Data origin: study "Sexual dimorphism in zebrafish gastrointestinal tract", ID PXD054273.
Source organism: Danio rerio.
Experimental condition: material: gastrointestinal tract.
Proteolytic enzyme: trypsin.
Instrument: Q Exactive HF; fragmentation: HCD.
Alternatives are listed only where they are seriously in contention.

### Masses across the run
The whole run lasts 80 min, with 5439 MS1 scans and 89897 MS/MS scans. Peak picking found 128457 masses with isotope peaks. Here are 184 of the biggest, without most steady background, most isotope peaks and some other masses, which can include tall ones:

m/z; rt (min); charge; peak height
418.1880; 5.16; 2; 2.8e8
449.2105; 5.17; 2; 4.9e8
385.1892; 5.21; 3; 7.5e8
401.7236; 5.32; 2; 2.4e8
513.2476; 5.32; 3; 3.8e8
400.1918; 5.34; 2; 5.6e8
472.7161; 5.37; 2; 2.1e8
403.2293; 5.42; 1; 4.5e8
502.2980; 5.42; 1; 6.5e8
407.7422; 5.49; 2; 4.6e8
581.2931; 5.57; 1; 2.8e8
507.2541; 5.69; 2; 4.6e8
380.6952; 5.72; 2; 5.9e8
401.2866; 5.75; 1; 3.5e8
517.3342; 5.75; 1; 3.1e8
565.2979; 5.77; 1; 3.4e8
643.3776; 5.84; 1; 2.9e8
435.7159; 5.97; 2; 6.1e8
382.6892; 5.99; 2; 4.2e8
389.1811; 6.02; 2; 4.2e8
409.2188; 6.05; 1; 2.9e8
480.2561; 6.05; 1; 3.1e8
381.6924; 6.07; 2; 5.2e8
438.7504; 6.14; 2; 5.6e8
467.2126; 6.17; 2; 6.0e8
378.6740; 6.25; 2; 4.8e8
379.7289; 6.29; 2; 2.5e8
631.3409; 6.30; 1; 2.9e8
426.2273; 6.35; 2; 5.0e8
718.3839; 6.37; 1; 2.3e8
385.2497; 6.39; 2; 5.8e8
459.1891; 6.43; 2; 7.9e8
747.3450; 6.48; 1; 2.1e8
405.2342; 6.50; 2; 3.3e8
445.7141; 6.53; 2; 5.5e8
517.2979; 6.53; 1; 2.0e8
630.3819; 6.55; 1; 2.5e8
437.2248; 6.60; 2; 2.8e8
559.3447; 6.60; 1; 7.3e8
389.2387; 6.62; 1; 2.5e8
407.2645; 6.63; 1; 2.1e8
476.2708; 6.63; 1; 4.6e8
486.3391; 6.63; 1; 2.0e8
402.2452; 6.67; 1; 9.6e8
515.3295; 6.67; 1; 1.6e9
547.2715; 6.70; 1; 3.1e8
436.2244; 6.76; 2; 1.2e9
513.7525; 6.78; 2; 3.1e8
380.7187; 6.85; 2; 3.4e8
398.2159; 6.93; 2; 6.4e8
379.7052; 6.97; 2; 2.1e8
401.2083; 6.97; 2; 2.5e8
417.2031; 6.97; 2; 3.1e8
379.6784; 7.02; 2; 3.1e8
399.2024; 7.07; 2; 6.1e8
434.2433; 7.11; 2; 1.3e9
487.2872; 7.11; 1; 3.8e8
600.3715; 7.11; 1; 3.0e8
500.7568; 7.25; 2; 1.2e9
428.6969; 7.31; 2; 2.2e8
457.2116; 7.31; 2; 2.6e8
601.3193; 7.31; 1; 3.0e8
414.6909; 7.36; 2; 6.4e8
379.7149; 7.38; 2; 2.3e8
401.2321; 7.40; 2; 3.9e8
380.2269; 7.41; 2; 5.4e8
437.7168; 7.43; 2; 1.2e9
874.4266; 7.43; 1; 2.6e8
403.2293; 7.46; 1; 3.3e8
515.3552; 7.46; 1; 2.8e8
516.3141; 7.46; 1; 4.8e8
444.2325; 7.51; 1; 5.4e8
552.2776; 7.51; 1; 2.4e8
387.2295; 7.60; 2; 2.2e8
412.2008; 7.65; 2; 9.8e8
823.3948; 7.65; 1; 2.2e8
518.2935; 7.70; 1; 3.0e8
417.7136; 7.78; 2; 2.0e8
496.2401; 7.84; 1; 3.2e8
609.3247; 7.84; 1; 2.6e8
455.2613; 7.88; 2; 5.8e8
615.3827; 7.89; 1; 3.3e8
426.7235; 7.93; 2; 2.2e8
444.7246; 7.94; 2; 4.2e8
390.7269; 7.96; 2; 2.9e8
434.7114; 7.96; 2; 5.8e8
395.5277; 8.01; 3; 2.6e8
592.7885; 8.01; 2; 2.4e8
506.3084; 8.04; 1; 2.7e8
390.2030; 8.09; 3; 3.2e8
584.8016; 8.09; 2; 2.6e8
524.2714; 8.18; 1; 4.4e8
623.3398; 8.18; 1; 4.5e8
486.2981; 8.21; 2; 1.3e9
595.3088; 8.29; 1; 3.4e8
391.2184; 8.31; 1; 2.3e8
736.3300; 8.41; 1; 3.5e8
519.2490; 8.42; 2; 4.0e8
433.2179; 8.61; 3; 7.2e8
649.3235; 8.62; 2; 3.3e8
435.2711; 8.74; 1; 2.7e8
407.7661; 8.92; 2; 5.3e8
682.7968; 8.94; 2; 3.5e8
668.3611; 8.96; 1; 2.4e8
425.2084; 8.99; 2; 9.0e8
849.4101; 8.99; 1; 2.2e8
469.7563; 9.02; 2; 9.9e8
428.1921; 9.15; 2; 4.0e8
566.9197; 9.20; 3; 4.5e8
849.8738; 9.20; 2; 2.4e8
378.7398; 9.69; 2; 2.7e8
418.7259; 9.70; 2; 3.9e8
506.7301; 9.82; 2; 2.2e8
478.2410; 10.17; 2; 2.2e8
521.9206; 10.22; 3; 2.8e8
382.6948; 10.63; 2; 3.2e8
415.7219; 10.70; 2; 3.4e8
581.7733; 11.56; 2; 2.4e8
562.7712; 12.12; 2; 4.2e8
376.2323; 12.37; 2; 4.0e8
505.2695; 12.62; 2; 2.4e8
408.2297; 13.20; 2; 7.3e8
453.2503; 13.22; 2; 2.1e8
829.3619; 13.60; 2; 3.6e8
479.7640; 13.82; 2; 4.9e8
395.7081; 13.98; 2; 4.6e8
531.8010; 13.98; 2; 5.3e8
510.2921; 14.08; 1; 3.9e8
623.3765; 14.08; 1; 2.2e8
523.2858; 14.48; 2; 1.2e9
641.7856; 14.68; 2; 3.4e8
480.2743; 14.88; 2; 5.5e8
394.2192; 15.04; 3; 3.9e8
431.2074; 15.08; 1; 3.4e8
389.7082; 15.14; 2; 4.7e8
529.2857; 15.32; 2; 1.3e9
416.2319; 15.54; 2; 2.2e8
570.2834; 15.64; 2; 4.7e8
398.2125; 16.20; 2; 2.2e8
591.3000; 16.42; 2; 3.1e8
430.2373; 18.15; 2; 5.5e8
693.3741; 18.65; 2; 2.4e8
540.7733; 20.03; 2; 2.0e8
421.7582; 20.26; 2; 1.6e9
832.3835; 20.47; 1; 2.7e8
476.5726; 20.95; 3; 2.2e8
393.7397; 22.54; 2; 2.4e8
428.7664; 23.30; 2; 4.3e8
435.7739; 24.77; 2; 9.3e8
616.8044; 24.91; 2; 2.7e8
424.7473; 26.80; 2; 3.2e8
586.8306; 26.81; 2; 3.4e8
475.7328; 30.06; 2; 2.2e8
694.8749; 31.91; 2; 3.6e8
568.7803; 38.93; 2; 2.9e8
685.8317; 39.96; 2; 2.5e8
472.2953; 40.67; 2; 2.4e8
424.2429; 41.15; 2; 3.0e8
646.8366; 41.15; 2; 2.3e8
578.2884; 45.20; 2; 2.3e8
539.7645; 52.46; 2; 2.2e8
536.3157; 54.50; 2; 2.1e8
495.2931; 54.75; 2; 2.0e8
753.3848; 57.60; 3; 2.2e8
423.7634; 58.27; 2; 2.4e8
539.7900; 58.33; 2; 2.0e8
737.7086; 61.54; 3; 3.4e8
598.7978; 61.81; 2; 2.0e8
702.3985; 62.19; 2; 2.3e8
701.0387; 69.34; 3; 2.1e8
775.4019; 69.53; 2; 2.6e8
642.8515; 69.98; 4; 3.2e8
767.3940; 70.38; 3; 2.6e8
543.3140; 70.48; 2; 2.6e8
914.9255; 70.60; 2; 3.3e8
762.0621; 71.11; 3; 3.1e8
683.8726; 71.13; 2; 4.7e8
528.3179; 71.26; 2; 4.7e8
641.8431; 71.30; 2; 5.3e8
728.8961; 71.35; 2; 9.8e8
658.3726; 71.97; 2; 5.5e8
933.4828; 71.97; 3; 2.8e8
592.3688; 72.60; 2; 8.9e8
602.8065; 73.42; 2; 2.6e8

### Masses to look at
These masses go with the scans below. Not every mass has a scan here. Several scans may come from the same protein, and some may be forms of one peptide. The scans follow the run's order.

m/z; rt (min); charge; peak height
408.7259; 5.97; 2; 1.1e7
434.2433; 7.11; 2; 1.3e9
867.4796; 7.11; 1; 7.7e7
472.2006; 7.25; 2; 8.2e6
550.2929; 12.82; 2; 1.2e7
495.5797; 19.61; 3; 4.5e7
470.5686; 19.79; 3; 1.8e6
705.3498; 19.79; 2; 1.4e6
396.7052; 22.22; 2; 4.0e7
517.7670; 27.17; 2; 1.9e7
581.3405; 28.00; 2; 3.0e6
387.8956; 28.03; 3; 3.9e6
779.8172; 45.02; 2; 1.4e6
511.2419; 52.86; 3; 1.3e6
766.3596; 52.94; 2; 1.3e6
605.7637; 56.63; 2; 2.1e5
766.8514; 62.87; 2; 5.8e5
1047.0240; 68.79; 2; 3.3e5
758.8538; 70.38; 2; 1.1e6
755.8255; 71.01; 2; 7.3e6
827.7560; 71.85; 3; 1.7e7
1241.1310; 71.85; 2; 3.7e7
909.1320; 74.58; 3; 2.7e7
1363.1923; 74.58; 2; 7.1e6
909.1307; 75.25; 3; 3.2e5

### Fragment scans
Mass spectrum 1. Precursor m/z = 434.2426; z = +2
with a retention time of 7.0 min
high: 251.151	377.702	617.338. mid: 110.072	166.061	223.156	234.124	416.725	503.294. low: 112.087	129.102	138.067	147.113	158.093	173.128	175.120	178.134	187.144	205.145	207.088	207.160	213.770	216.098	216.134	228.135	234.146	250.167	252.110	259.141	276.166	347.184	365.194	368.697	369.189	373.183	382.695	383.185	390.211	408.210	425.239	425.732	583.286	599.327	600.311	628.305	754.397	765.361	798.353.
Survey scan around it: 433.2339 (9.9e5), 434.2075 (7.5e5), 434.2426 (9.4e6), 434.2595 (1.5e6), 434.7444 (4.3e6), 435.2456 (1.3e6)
Fragment matches:
y1 +R	175.12
y2 +T	276.17
y3 +N	390.21
y4 +L	503.29
y5 +N	617.34
y6 +H	754.40
y6++	377.70
b2 +LH	251.15
b3 +N	365.19
y1-NH3	158.09
y2-NH3	259.14
y3-NH3	373.18
y5-H2O	599.33
y5-NH3	600.31
y6-H2O++	368.70
y6-NH3++	369.19
a2	223.16
parent-H2O++	425.24
parent-NH3++	425.73
internal NT	216.10
internal NL	228.14
internal HN	252.11
imm. H	110.07
imm. R-NH3	112.09
Assignment: LHNLNTR
Probability correct: 98%

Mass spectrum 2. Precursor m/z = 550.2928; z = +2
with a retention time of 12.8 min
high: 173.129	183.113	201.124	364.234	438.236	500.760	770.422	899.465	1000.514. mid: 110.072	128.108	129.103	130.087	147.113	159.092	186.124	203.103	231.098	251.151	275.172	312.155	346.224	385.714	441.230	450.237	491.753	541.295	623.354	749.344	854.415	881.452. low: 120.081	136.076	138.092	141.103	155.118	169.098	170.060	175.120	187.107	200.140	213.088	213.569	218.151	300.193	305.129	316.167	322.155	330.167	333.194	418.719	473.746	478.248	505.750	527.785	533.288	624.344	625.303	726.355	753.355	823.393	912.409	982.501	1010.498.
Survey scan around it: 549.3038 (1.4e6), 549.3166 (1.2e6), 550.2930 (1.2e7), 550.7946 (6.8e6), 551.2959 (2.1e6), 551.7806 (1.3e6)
Fragment matches:
y1 +K	147.11
y2 +A	218.15
y3 +G	275.17
y4 +Y	438.24
y5 +K[Carbamidomethyl]	623.35
y6 +F	770.42
y6++	385.71
y7 +E	899.47
y7++	450.24
y8 +T	1000.51
y8++	500.76
b2 +VT	201.12
b3 +E	330.17
y1-H2O	129.10
y1-NH3	130.09
y2-H2O	200.14
y7-H2O	881.45
y7-H2O++	441.23
y8-H2O	982.50
y8-H2O++	491.75
b2-H2O	183.11
b3-H2O	312.16
a2	173.13
internal TE-CO	203.10
internal TE-H2O	213.09
internal TE	231.10
internal FK[Carbamidomethyl]	333.19
internal EFK[Carbamidomethyl]Y	625.30
imm. F	120.08
imm. Y	136.08
Assignment: VTEFK[Carbamidomethyl]YGAK
Probability correct: 90%

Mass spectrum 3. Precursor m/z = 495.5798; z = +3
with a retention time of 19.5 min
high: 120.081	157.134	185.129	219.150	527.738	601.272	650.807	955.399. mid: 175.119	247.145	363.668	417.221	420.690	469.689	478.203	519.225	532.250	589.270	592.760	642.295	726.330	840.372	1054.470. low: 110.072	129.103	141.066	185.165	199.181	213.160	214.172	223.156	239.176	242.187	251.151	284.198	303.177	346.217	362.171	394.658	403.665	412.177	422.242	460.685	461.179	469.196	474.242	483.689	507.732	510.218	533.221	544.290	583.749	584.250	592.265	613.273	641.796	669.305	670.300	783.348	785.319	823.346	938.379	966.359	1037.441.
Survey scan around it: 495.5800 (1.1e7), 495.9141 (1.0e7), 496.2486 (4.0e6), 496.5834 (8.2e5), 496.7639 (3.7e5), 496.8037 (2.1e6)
Fragment matches:
y1 +R	175.12
y2 +Q	303.18
y3 +N	417.22
y4 +D[Carbamidomethyl]	589.27
y5 +H	726.33
y5++	363.67
y6 +N	840.37
y6++	420.69
y7 +D	955.40
y7++	478.20
y8 +V	1054.47
y8++	527.74
y9++ +F	601.27
y10++ +V	650.81
b2 +AL	185.13
b3 +V	284.20
y6-NH3	823.35
y6-NH3++	412.18
y7-NH3	938.38
y7-H2O++	469.20
y7-NH3++	469.69
y8-NH3	1037.44
y8-NH3++	519.23
y9-H2O++	592.27
y9-NH3++	592.76
y10-H2O++	641.80
y10-NH3++	642.30
a2	157.13
internal LV-CO	185.17
internal LV	213.16
internal VF-CO	219.15
internal VF	247.15
internal FVD	362.17
imm. H	110.07
imm. F	120.08
Assignment: ALVFVDNHD[Carbamidomethyl]NQR
Probability correct: 40%
Alternative assignments: ALVFVDNH[Carbamidomethyl]DNQR, probability 35%
Same sequence; the site is what is uncertain.

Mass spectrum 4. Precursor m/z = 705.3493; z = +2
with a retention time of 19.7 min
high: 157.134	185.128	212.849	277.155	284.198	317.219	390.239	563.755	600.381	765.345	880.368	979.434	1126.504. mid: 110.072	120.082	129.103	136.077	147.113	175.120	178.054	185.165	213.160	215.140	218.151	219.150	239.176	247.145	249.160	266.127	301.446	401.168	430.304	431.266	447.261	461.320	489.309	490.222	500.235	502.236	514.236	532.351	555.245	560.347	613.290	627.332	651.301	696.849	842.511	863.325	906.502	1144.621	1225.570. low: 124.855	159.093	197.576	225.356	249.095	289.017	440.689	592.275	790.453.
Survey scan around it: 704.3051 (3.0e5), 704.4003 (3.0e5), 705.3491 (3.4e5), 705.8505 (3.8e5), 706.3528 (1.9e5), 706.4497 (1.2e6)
Fragment matches:
y1 +R	175.12
y4 +D[Dehydrated]NQ	514.24
y5 +H	651.30
y6 +N	765.35
y7 +D	880.37
y7++	440.69
y8 +V	979.43
y8++	490.22
y9 +F	1126.50
y9++	563.76
y10 +V	1225.57
y10++	613.29
b2 +AL	185.13
b3 +V	284.20
b4 +F	431.27
y9-NH3++	555.25
a2	157.13
internal LV-CO	185.17
internal LV	213.16
internal VF-CO	219.15
internal VF	247.15
imm. H	110.07
imm. F	120.08
Assignment: ALVFVDNHD[Dehydrated]NQR
Probability correct: 85%

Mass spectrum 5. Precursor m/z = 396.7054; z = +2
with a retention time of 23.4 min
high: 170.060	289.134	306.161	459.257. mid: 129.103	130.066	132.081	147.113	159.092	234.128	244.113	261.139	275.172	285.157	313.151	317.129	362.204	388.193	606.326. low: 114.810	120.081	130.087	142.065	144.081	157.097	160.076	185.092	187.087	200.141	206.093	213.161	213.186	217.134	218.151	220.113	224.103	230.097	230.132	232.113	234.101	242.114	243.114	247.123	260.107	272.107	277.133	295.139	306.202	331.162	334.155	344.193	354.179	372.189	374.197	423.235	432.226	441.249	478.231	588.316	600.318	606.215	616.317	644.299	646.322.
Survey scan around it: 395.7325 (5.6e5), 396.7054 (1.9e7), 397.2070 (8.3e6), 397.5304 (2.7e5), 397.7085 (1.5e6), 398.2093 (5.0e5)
Fragment matches:
y1 +K	147.11
y2 +A	218.15
y3 +G	275.17
y4 +S	362.20
y5 +P	459.26
y5++	230.13
y6 +F	606.33
b2 +WF	334.16
y1-H2O	129.10
y1-NH3	130.09
y2-H2O	200.14
y4-H2O	344.19
y5-H2O	441.25
y6-H2O	588.32
a2	306.16
parent-NH3++	388.19
internal PS-CO	157.10
internal PS	185.09
internal PSG-H2O	224.10
internal PSG	242.11
internal PSGA	313.15
imm. F	120.08
imm. W	159.09
Assignment: WFPSGAK
Probability correct: 99%

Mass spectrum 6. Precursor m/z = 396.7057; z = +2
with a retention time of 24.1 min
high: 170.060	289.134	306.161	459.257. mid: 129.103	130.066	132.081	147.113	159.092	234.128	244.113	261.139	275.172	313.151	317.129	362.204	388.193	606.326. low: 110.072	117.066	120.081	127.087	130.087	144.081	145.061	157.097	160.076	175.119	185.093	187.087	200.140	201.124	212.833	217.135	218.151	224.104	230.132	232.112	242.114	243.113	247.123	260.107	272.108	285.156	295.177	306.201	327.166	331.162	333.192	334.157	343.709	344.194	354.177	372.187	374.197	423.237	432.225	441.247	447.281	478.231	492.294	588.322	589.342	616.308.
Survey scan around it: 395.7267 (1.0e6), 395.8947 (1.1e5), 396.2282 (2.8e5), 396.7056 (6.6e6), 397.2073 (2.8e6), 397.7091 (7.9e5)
The same precursor as scan 5. Shared peaks include that scan's b2, y1, y2, y3, y4, y5, y5++ and y6.
Fragment matches:
y1 +K	147.11
y2 +A	218.15
y3 +G	275.17
y4 +S	362.20
y5 +P	459.26
y5++	230.13
y6 +F	606.33
b2 +WF	334.16
y1-H2O	129.10
y1-NH3	130.09
y2-H2O	200.14
y2-NH3	201.12
y4-H2O	344.19
y5-H2O	441.25
a2	306.16
parent-NH3++	388.19
internal SG-CO	117.07
internal SG	145.06
internal PS-CO	157.10
internal PS	185.09
internal PSG-H2O	224.10
internal PSG	242.11
internal PSGA	313.15
imm. F	120.08
imm. W	159.09
Assignment: WFPSGAK
Probability correct: 99%

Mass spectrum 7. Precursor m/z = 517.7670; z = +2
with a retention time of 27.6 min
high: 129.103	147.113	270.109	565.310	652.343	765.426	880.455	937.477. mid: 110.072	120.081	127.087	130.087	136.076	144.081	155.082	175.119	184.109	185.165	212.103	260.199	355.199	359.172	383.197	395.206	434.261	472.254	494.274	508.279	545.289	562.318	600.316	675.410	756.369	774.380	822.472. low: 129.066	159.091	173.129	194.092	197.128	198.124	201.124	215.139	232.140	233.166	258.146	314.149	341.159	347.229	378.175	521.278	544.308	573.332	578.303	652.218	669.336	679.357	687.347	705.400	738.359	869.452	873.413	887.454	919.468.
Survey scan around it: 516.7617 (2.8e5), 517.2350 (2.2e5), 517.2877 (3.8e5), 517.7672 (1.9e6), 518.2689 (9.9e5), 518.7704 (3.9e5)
Fragment matches:
y1 +R	175.12
y2 +G	232.14
y3 +Y	395.21
y4 +V	494.27
y5 +A	565.31
y6 +S	652.34
y7 +L	765.43
y8 +D	880.46
y9 +G	937.48
b2 +PG	155.08
b3 +D	270.11
b4 +L	383.20
y3-NH3	378.18
y9-H2O	919.47
a2	127.09
a4	355.20
internal LS-CO	173.13
internal LS	201.12
internal SAV	258.15
imm. Y	136.08
Assignment: PGDLSAVYGR
Probability correct: 99%

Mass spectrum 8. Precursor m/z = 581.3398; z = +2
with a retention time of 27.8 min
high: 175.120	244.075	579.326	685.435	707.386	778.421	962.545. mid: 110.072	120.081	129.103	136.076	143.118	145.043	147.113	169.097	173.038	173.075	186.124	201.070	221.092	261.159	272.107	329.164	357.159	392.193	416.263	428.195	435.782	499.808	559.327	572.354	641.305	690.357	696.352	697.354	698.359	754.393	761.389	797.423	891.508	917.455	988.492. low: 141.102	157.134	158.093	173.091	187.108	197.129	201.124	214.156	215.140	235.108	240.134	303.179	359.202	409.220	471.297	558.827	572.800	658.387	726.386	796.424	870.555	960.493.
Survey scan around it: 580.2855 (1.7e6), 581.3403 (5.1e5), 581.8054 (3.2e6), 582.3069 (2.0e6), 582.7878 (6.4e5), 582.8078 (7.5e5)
Fragment matches:
y1 +R	175.12
y5	572.35
y6 +L	685.44
y7 +K[Carbamidomethyl]	870.56
y7++	435.78
y8++ +A	471.30
y9++ +G	499.81
b2 +YG	221.09
b7	761.39
y1-NH3	158.09
imm. Y	136.08
Assignment: YGAK[Carbamidomethyl]LGNIIR
Probability correct: 90%

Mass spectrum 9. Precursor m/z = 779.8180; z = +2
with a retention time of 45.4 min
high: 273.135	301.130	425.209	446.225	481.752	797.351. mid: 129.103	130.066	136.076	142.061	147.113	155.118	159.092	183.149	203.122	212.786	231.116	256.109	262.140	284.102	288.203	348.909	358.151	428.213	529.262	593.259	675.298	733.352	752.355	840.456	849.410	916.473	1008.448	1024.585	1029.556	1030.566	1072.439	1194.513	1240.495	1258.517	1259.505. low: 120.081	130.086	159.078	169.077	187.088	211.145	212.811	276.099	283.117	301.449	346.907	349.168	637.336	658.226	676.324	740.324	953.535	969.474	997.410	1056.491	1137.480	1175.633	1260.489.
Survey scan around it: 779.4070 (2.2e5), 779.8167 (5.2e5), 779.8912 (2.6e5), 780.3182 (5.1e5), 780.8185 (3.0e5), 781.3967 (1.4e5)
Fragment matches:
y1 +K	147.11
y2 +D	262.14
y3 +S	349.17
y4 +P	446.23
y5 +M[Oxidation]	593.26
y6 +F	740.32
y7 +G	797.35
y9 +GW[Dioxidation]	1072.44
y11 +GE	1258.52
b2 +NW	301.13
b3 +G	358.15
y1-H2O	129.10
y1-NH3	130.09
y4-H2O	428.21
y5-CH4SO	529.26
y7-CH4SO	733.35
y8-H2O	997.41
y9-CH4SO	1008.45
y10-CH4SO	1137.48
y11-CH4SO	1194.51
y11-H2O	1240.50
b2-H2O	283.12
b2-NH3	284.10
a2	273.14
internal GW[Dioxidation]	276.10
imm. F	120.08
imm. W	159.09
Assignment: NWGEGW[Dioxidation]GFM[Oxidation]PSDK
Probability correct: 90%

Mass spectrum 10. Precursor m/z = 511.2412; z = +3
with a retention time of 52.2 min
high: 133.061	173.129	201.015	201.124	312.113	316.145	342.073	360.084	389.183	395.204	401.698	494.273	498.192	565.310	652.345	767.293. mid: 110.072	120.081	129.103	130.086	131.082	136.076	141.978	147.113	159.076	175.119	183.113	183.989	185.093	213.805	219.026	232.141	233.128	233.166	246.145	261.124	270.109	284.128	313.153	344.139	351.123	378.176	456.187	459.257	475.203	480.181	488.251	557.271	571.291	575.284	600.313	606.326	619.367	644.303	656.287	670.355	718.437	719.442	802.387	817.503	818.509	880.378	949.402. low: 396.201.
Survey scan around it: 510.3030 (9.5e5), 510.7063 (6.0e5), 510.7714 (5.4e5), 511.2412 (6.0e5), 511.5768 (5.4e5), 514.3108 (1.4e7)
Against scan 7, the neutral mass is about 497.18 Da heavier. The peaks in common include that scan's y1, y2, y3, y4, y5 and y6. Moved by the same mass: scan 7's b3 to 767.29 (b6 here), b4 to 880.38 (b7 here).
Fragment matches:
y1 +R	175.12
y2 +G	232.14
y3 +Y	395.20
y4 +V	494.27
y5 +A	565.31
y6 +S	652.35
b2 +[Carbamyl]-HM	312.11
b3 +W	498.19
b6 +PGD	767.29
b7 +L	880.38
y3-NH3	378.18
b3-H2O	480.18
b8-H2O	949.40
b8-H2O++	475.20
internal PGD	270.11
internal WPGD	456.19
imm. H	110.07
imm. Y	136.08
Assignment: [Carbamyl]-HMWPGDLSAVYGR
Probability correct: 65%

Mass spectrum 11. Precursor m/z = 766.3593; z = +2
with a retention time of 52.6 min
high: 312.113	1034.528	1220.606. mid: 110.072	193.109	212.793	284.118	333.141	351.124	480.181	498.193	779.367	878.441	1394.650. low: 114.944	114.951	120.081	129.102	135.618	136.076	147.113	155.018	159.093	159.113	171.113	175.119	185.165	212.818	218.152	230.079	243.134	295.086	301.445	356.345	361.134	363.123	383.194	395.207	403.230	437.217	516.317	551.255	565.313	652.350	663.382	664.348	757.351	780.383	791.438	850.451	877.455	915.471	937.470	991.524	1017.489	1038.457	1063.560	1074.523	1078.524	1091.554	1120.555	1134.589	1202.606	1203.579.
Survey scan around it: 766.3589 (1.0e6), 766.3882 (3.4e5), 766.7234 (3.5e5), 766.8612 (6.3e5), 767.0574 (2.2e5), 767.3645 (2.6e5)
Fragment matches: nothing assigned
Assignment: unidentified

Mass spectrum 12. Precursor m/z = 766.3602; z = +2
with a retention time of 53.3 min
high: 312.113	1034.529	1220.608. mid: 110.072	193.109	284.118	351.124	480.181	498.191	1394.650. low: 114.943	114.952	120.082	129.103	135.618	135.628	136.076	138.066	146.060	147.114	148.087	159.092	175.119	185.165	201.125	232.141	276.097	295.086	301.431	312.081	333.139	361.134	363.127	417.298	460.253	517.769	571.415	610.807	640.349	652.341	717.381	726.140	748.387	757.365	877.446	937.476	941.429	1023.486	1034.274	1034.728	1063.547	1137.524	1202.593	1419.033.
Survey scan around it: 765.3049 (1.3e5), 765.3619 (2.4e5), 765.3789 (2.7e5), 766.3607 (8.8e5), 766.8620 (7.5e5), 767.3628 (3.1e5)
Fragment matches: nothing assigned
Assignment: no confident match

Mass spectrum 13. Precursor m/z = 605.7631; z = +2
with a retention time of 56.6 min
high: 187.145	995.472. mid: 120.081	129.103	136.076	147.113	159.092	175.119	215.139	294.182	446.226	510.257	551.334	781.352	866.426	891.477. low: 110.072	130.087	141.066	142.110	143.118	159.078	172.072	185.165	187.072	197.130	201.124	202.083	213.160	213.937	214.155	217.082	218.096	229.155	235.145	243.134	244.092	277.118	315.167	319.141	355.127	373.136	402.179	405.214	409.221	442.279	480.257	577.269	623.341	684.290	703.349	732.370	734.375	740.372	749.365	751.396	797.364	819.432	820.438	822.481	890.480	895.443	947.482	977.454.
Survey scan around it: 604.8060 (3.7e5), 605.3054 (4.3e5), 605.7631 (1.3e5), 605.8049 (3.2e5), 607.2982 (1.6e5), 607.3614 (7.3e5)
Fragment matches:
y1 +K	147.11
y4 +PSD	446.23
y5 +M	577.27
y7 +GF	781.35
b2 +GE	187.07
b3 +G	244.09
y1-H2O	129.10
y1-NH3	130.09
a2	159.08
imm. F	120.08
imm. W	159.09
Assignment: GEGWGFMPSDK
Probability correct: 80%

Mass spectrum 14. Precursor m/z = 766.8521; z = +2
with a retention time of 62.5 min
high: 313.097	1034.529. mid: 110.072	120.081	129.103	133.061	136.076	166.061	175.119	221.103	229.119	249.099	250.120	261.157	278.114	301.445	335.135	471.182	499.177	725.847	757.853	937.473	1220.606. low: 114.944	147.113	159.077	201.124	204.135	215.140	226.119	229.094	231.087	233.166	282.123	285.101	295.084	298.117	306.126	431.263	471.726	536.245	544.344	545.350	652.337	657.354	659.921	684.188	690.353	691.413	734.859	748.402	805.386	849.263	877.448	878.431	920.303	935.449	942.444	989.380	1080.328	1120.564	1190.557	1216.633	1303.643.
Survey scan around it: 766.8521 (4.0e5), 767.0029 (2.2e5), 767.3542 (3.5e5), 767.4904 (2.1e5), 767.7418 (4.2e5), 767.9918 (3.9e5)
Compared with scan 7, the neutral mass is about 498.17 Da heavier. Recurring here: that scan's y1, y6 and y9.
Fragment matches:
y1 +R	175.12
y6	652.34
y9 +GDL	937.47
y10 +P	1034.53
y11 +W	1220.61
b1 +[Formyl]-H	166.06
b2 +M[Oxidation]	313.10
b3 +W	499.18
y7-NH3	748.40
y12-CH4SO	1303.64
b2-CH4SO	249.10
b2-H2O	295.08
a2	285.10
a3	471.18
parent-H2O++	757.85
internal SA	159.08
internal LS	201.12
internal DL	229.12
imm. H	110.07
imm. Y	136.08
Assignment: [Formyl]-HM[Oxidation]WPGDLSAVYGR
Probability correct: 85%

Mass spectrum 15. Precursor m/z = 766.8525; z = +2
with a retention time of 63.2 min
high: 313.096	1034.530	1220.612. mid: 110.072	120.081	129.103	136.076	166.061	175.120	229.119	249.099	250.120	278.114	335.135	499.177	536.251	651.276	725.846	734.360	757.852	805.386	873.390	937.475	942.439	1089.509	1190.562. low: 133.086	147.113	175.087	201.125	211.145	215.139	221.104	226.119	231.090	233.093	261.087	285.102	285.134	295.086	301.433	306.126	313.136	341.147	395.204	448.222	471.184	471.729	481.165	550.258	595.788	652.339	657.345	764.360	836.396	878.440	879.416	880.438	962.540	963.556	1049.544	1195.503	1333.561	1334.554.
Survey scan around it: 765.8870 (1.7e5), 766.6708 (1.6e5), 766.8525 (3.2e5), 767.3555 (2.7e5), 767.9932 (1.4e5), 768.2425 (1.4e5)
The same precursor as scan 14. Shared peaks include that scan's b1, b2, b3, y1, y6, y9, y10 and y11.
Fragment matches:
y1 +R	175.12
y3 +YG	395.20
y6 +SAV	652.34
y9 +GDL	937.48
y10 +P	1034.53
y11 +W	1220.61
b1 +[Formyl]-H	166.06
b2 +M[Oxidation]	313.10
b3 +W	499.18
b2-CH4SO	249.10
b2-H2O	295.09
b3-H2O	481.17
a2	285.10
a3	471.18
parent-H2O++	757.85
internal LS	201.13
internal DL	229.12
imm. H	110.07
imm. Y	136.08
Assignment: [Formyl]-HM[Oxidation]WPGDLSAVYGR
Probability correct: 85%

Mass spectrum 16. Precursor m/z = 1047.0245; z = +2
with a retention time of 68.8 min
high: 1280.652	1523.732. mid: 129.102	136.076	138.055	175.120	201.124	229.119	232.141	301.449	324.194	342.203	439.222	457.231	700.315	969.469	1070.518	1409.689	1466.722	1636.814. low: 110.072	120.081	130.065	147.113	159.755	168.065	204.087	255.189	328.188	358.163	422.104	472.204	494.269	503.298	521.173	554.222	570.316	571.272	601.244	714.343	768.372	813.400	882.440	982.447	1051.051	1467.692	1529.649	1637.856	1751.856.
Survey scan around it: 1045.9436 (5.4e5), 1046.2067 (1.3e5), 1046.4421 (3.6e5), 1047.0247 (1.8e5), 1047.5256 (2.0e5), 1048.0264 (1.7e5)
Fragment matches:
y1 +R	175.12
y2 +G	232.14
y5 +TGI	503.30
y8 +SEY	882.44
y9 +S	969.47
y10 +T	1070.52
y12 +PI	1280.65
y13 +E	1409.69
y14 +G	1466.72
y15 +G	1523.73
y16 +L	1636.81
y17 +D	1751.86
b2 +EV	229.12
b3 +I	342.20
b4 +D	457.23
b5 +L	570.32
b8 +GGE	813.40
b3-H2O	324.19
b4-H2O	439.22
a2	201.12
internal VID	328.19
imm. Y	136.08
Assignment: EVIDLGGEPITSSEYTGIGR
Probability correct: 99%

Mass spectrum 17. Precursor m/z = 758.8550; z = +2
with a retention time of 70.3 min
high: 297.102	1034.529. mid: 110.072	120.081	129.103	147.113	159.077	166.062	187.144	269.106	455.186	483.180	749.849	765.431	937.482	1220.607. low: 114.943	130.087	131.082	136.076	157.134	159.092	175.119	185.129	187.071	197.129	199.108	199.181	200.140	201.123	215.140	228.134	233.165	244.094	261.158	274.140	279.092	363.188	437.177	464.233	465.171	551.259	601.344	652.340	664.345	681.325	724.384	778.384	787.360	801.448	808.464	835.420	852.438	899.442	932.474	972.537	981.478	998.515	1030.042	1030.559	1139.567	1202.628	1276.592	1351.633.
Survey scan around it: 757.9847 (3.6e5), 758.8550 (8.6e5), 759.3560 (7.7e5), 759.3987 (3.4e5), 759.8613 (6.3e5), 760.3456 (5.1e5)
Compared with scan 14, this peptide measures about 15.99 Da lighter. Recurring here: that scan's b1, y1, y6, y9, y10 and y11. Shifted by that mass: that scan's b2 to 297.10, b3 to 483.18.
Fragment matches:
y1 +R	175.12
y6	652.34
y7 +L	765.43
y9 +GD	937.48
y10 +P	1034.53
y11 +W	1220.61
y12 +M	1351.63
b1 +[Formyl]-H	166.06
b2 +M	297.10
b3 +W	483.18
b2-H2O	279.09
b3-H2O	465.17
a2	269.11
a3	455.19
parent-H2O++	749.85
internal SA-CO	131.08
internal SA	159.08
internal LS	201.12
imm. H	110.07
imm. Y	136.08
imm. W	159.09
Assignment: [Formyl]-HMWPGDLSAVYGR
Probability correct: 85%

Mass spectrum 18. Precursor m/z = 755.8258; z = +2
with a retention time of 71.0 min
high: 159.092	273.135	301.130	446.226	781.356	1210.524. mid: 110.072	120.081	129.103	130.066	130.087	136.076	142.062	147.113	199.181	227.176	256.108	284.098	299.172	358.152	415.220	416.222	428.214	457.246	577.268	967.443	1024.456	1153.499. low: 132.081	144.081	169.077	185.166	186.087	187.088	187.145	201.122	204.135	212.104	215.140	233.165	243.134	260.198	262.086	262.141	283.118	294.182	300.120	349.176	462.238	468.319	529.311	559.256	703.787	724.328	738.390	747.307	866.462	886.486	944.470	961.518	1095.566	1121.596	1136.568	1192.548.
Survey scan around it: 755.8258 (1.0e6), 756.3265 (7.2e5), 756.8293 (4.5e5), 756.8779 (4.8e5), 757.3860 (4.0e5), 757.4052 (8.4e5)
Against scan 9, this peptide measures about 47.98 Da lighter. Shared peaks include that scan's b2, b3, y1, y2, y3 and y4. Shifted by that mass: scan 9's y9 to 1024.46, y11 to 1210.52.
Fragment matches:
y1 +K	147.11
y2 +D	262.14
y3 +S	349.18
y4 +P	446.23
y5 +M	577.27
y7 +GF	781.36
y8 +W	967.44
y9 +G	1024.46
y10 +E	1153.50
y11 +G	1210.52
b2 +NW	301.13
b3 +G	358.15
y1-H2O	129.10
y1-NH3	130.09
y4-H2O	428.21
y5-H2O	559.26
b2-H2O	283.12
a2	273.14
parent-NH3++	747.31
internal PSD	300.12
imm. F	120.08
imm. W	159.09
Assignment: NWGEGWGFMPSDK
Probability correct: 99%

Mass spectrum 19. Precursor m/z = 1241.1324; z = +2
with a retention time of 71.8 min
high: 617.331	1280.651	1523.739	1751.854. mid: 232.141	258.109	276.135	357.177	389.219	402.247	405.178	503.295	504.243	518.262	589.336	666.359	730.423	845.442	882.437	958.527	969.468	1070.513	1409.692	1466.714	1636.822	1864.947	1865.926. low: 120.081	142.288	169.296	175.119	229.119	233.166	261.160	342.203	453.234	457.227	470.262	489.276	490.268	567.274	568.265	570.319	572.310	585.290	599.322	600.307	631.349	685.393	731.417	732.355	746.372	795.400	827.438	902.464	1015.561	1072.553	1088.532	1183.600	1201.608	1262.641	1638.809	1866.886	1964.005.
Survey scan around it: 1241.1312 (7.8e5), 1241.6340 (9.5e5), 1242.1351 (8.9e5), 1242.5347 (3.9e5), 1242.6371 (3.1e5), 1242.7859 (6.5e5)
Against scan 16, this peptide measures about 388.22 Da heavier. The peaks in common include scan 16's y9, y10, y12, y13, y14, y15, y16 and y17. Moved by the same mass: that scan's b2 to 617.33 (b5 here), b4 to 845.44 (b7 here), b5 to 958.53 (b8 here), b8 to 1201.61 (b11 here).
Fragment matches:
y1 +R	175.12
y2 +G	232.14
y4 +GI	402.25
y5 +T	503.30
y6 +Y	666.36
y7 +E	795.40
y8 +S	882.44
y9 +S	969.47
y10 +T	1070.51
y11 +I	1183.60
y12 +P	1280.65
y13 +E	1409.69
y14 +G	1466.71
y15 +G	1523.74
y16 +L	1636.82
y17 +D	1751.85
y18 +I	1864.95
y19 +V	1964.01
b2 +IF	261.16
b3 +Q	389.22
b4 +E	518.26
b5 +V	617.33
b7 +ID	845.44
b8 +L	958.53
b11 +GGE	1201.61
y12-H2O	1262.64
b5-H2O	599.32
b5-NH3	600.31
b7-H2O	827.44
a2	233.17
a4	490.27
a5	589.34
internal EV	229.12
internal QE	258.11
internal FQ	276.14
internal EVI	342.20
internal QEV	357.18
internal FQE	405.18
internal EVID	457.23
internal QEVI	470.26
internal FQEV	504.24
imm. F	120.08
Assignment: IFQEVIDLGGEPITSSEYTGIGR
Probability correct: 99%

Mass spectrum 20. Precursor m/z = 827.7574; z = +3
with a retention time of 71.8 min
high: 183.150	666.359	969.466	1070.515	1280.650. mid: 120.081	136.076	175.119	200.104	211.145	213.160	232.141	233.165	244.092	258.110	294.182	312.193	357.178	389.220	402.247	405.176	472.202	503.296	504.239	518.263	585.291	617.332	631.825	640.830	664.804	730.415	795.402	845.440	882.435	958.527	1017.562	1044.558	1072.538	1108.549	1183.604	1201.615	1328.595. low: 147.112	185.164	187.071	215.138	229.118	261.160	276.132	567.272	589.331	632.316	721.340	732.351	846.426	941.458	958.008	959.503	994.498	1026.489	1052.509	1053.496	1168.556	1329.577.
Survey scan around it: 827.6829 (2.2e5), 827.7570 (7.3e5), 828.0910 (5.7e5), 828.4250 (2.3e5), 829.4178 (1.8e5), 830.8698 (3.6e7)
The same neutral mass as scan 19, at another charge and at about the same time. Shared peaks include that scan's y5, y6, y7, y8, y9, y10, y11 and y12.
Fragment matches:
y1 +R	175.12
y2 +G	232.14
y4 +GI	402.25
y5 +T	503.30
y6 +Y	666.36
y7 +E	795.40
y8 +S	882.44
y9 +S	969.47
y10 +T	1070.52
y11 +I	1183.60
y12 +P	1280.65
y12++	640.83
b2 +IF	261.16
b3 +Q	389.22
b4 +E	518.26
b5 +V	617.33
b6 +I	730.42
b7 +D	845.44
b8 +L	958.53
b11 +GGE	1201.62
y10-H2O	1052.51
y10-NH3	1053.50
y12-H2O++	631.83
y12-NH3++	632.32
a2	233.17
internal PI-CO	183.15
internal VI-CO	185.16
internal GE	187.07
internal PI	211.15
internal VI	213.16
internal IT	215.14
internal EV	229.12
internal GGE	244.09
internal QE	258.11
internal FQ	276.13
internal PIT-H2O	294.18
internal PIT	312.19
internal QEV	357.18
internal FQE	405.18
imm. F	120.08
imm. Y	136.08
Assignment: IFQEVIDLGGEPITSSEYTGIGR
Probability correct: 99%

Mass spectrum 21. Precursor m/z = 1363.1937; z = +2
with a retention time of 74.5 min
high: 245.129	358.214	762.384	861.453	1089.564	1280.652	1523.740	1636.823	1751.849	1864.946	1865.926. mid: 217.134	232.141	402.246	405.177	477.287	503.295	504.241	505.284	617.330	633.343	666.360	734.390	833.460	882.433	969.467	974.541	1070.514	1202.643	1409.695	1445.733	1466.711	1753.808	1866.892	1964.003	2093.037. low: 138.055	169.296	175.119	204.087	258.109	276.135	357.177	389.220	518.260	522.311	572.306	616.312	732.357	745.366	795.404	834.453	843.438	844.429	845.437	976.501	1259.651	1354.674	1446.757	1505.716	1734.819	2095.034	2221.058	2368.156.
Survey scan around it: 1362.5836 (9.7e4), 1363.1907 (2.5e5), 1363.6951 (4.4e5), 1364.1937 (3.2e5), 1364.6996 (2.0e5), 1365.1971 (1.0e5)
Relative to scan 20, the neutral mass is about 244.12 Da heavier. Recurring here: scan 20's y4, y5, y6, y7, y8, y9, y10 and y12. Shifted by that mass: scan 20's b2 to 505.28 (b4 here), b3 to 633.34 (b5 here), b4 to 762.38 (b6 here), b5 to 861.45 (b7 here), b6 to 974.54 (b8 here).
Fragment matches:
y1 +R	175.12
y2 +G	232.14
y4 +GI	402.25
y5 +T	503.30
y6 +Y	666.36
y7 +E	795.40
y8 +S	882.43
y9 +S	969.47
y10 +T	1070.51
y12 +PI	1280.65
y13 +E	1409.70
y14 +G	1466.71
y15 +G	1523.74
y16 +L	1636.82
y17 +D	1751.85
y18 +I	1864.95
y19 +V	1964.00
y20 +E	2093.04
y22 +FQ	2368.16
b2 +PF	245.13
b3 +I	358.21
b4 +F	505.28
b5 +Q	633.34
b6 +E	762.38
b7 +V	861.45
b8 +I	974.54
b9 +D	1089.56
b10 +L	1202.64
b13 +GGE	1445.73
y15-H2O	1505.72
y17-NH3	1734.82
b5-NH3	616.31
b7-H2O	843.44
b7-NH3	844.43
a2	217.13
a4	477.29
a6	734.39
a7	833.46
parent-NH3++	1354.67
internal QE	258.11
internal FQ	276.14
internal QEV	357.18
internal IFQ	389.22
internal FQE	405.18
internal IFQE	518.26
Assignment: PFIFQEVIDLGGEPITSSEYTGIGR
Probability correct: 99%

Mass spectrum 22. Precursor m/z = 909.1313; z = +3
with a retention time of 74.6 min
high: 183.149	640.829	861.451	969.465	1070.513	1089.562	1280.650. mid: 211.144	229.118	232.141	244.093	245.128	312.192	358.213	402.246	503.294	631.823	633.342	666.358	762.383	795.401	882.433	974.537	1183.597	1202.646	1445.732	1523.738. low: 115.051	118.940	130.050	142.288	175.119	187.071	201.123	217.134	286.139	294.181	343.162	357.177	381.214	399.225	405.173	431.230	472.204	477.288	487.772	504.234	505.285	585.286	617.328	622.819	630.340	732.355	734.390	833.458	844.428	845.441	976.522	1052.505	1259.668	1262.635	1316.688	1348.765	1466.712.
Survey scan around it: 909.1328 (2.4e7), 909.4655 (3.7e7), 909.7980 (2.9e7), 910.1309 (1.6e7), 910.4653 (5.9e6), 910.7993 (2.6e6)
The same neutral mass as scan 21, in a different charge state and at about the same time. The peaks in common include scan 21's y6, y7, y8, y9, y10, y12, y14 and y15.
Fragment matches:
y1 +R	175.12
y2 +G	232.14
y4 +GI	402.25
y5 +T	503.29
y6 +Y	666.36
y7 +E	795.40
y8 +S	882.43
y9 +S	969.47
y10 +T	1070.51
y11 +I	1183.60
y12 +P	1280.65
y12++	640.83
y14 +GE	1466.71
y15 +G	1523.74
b2 +PF	245.13
b3 +I	358.21
b4 +F	505.29
b5 +Q	633.34
b6 +E	762.38
b7 +V	861.45
b8 +I	974.54
b9 +D	1089.56
b10 +L	1202.65
b11 +G	1259.67
b12 +G	1316.69
b13 +E	1445.73
y10-H2O	1052.51
y12-H2O	1262.64
y12-H2O++	631.82
b7-NH3	844.43
a2	217.13
a4	477.29
a6	734.39
a7	833.46
internal GG	115.05
internal PI-CO	183.15
internal GE	187.07
internal EV-CO	201.12
internal PI	211.14
internal EV	229.12
internal GGE	244.09
internal DLG	286.14
internal PIT-H2O	294.18
internal PIT	312.19
internal DLGG	343.16
internal QEV	357.18
internal IDLG	399.23
Assignment: PFIFQEVIDLGGEPITSSEYTGIGR
Probability correct: 99%

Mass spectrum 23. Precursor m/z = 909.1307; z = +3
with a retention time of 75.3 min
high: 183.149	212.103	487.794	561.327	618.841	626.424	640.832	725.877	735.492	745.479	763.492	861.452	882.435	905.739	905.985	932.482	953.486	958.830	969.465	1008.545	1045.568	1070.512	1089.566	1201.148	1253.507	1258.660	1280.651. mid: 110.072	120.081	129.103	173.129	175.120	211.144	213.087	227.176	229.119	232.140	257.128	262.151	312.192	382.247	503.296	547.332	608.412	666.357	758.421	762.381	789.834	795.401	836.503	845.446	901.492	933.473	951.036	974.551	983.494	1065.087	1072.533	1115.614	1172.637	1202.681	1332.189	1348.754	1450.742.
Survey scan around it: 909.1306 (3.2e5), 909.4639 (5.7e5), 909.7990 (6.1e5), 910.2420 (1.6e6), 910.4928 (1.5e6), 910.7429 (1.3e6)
Same precursor as scan 22. The peaks in common include scan 22's y5, y6, y7, y8, y9, y10, y12 and y12++.
Fragment matches:
y1 +R	175.12
y2 +G	232.14
y5 +TGI	503.30
y6 +Y	666.36
y7 +E	795.40
y8 +S	882.44
y9 +S	969.47
y10 +T	1070.51
y12 +PI	1280.65
y12++	640.83
b6	762.38
b7 +V	861.45
b9 +ID	1089.57
b9-NH3	1072.53
internal PIT	312.19
imm. F	120.08
Assignment: PFIFQEVIDLGGEPITSSEYTGIGR
Probability correct: 98%

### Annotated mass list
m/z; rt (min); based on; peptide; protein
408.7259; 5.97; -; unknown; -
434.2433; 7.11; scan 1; LHNLNTR; amy2a
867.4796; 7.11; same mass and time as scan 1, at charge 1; LHNLNTR; amy2a
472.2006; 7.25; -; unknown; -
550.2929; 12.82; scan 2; VTEFK[Carbamidomethyl]YGAK; amy2a
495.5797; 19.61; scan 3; ALVFVDNHD[Carbamidomethyl]NQR (only a guess); amy2a, if the peptide is right
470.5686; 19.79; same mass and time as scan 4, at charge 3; ALVFVDNHD[Dehydrated]NQR; amy2a
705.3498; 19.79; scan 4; ALVFVDNHD[Dehydrated]NQR; amy2a
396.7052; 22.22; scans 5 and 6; WFPSGAK; amy2a
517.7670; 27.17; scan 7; PGDLSAVYGR; amy2a
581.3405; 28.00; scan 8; YGAK[Carbamidomethyl]LGNIIR; amy2a
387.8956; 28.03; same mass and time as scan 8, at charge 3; YGAK[Carbamidomethyl]LGNIIR; amy2a
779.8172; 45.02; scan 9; NWGEGW[Dioxidation]GFM[Oxidation]PSDK; amy2a
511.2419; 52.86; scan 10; [Carbamyl]-HMWPGDLSAVYGR (uncertain); amy2a, if the peptide is right
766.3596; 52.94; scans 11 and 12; unknown; -
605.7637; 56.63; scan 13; GEGWGFMPSDK (uncertain); amy2a, if the peptide is right
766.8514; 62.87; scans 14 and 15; [Formyl]-HM[Oxidation]WPGDLSAVYGR; amy2a
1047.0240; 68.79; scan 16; EVIDLGGEPITSSEYTGIGR; amy2a
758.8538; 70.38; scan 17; [Formyl]-HMWPGDLSAVYGR; amy2a
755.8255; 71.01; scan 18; NWGEGWGFMPSDK; amy2a
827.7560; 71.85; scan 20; IFQEVIDLGGEPITSSEYTGIGR; amy2a
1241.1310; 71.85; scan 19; IFQEVIDLGGEPITSSEYTGIGR; amy2a
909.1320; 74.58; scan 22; PFIFQEVIDLGGEPITSSEYTGIGR; amy2a
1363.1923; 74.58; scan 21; PFIFQEVIDLGGEPITSSEYTGIGR; amy2a
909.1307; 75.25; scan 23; PFIFQEVIDLGGEPITSSEYTGIGR; amy2a

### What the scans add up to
- Scans 1, 2, 4, 5, 6, 7, 8, 9, 14, 15, 16, 17, 18, 19, 20, 21, 22 and 23: 11 peptides of Alpha-amylase (amy2a, Q6P5J0). These scans cover residues 216-282 and 294-318 of its 512 residues. Scans 3, 10 and 13 may belong here too.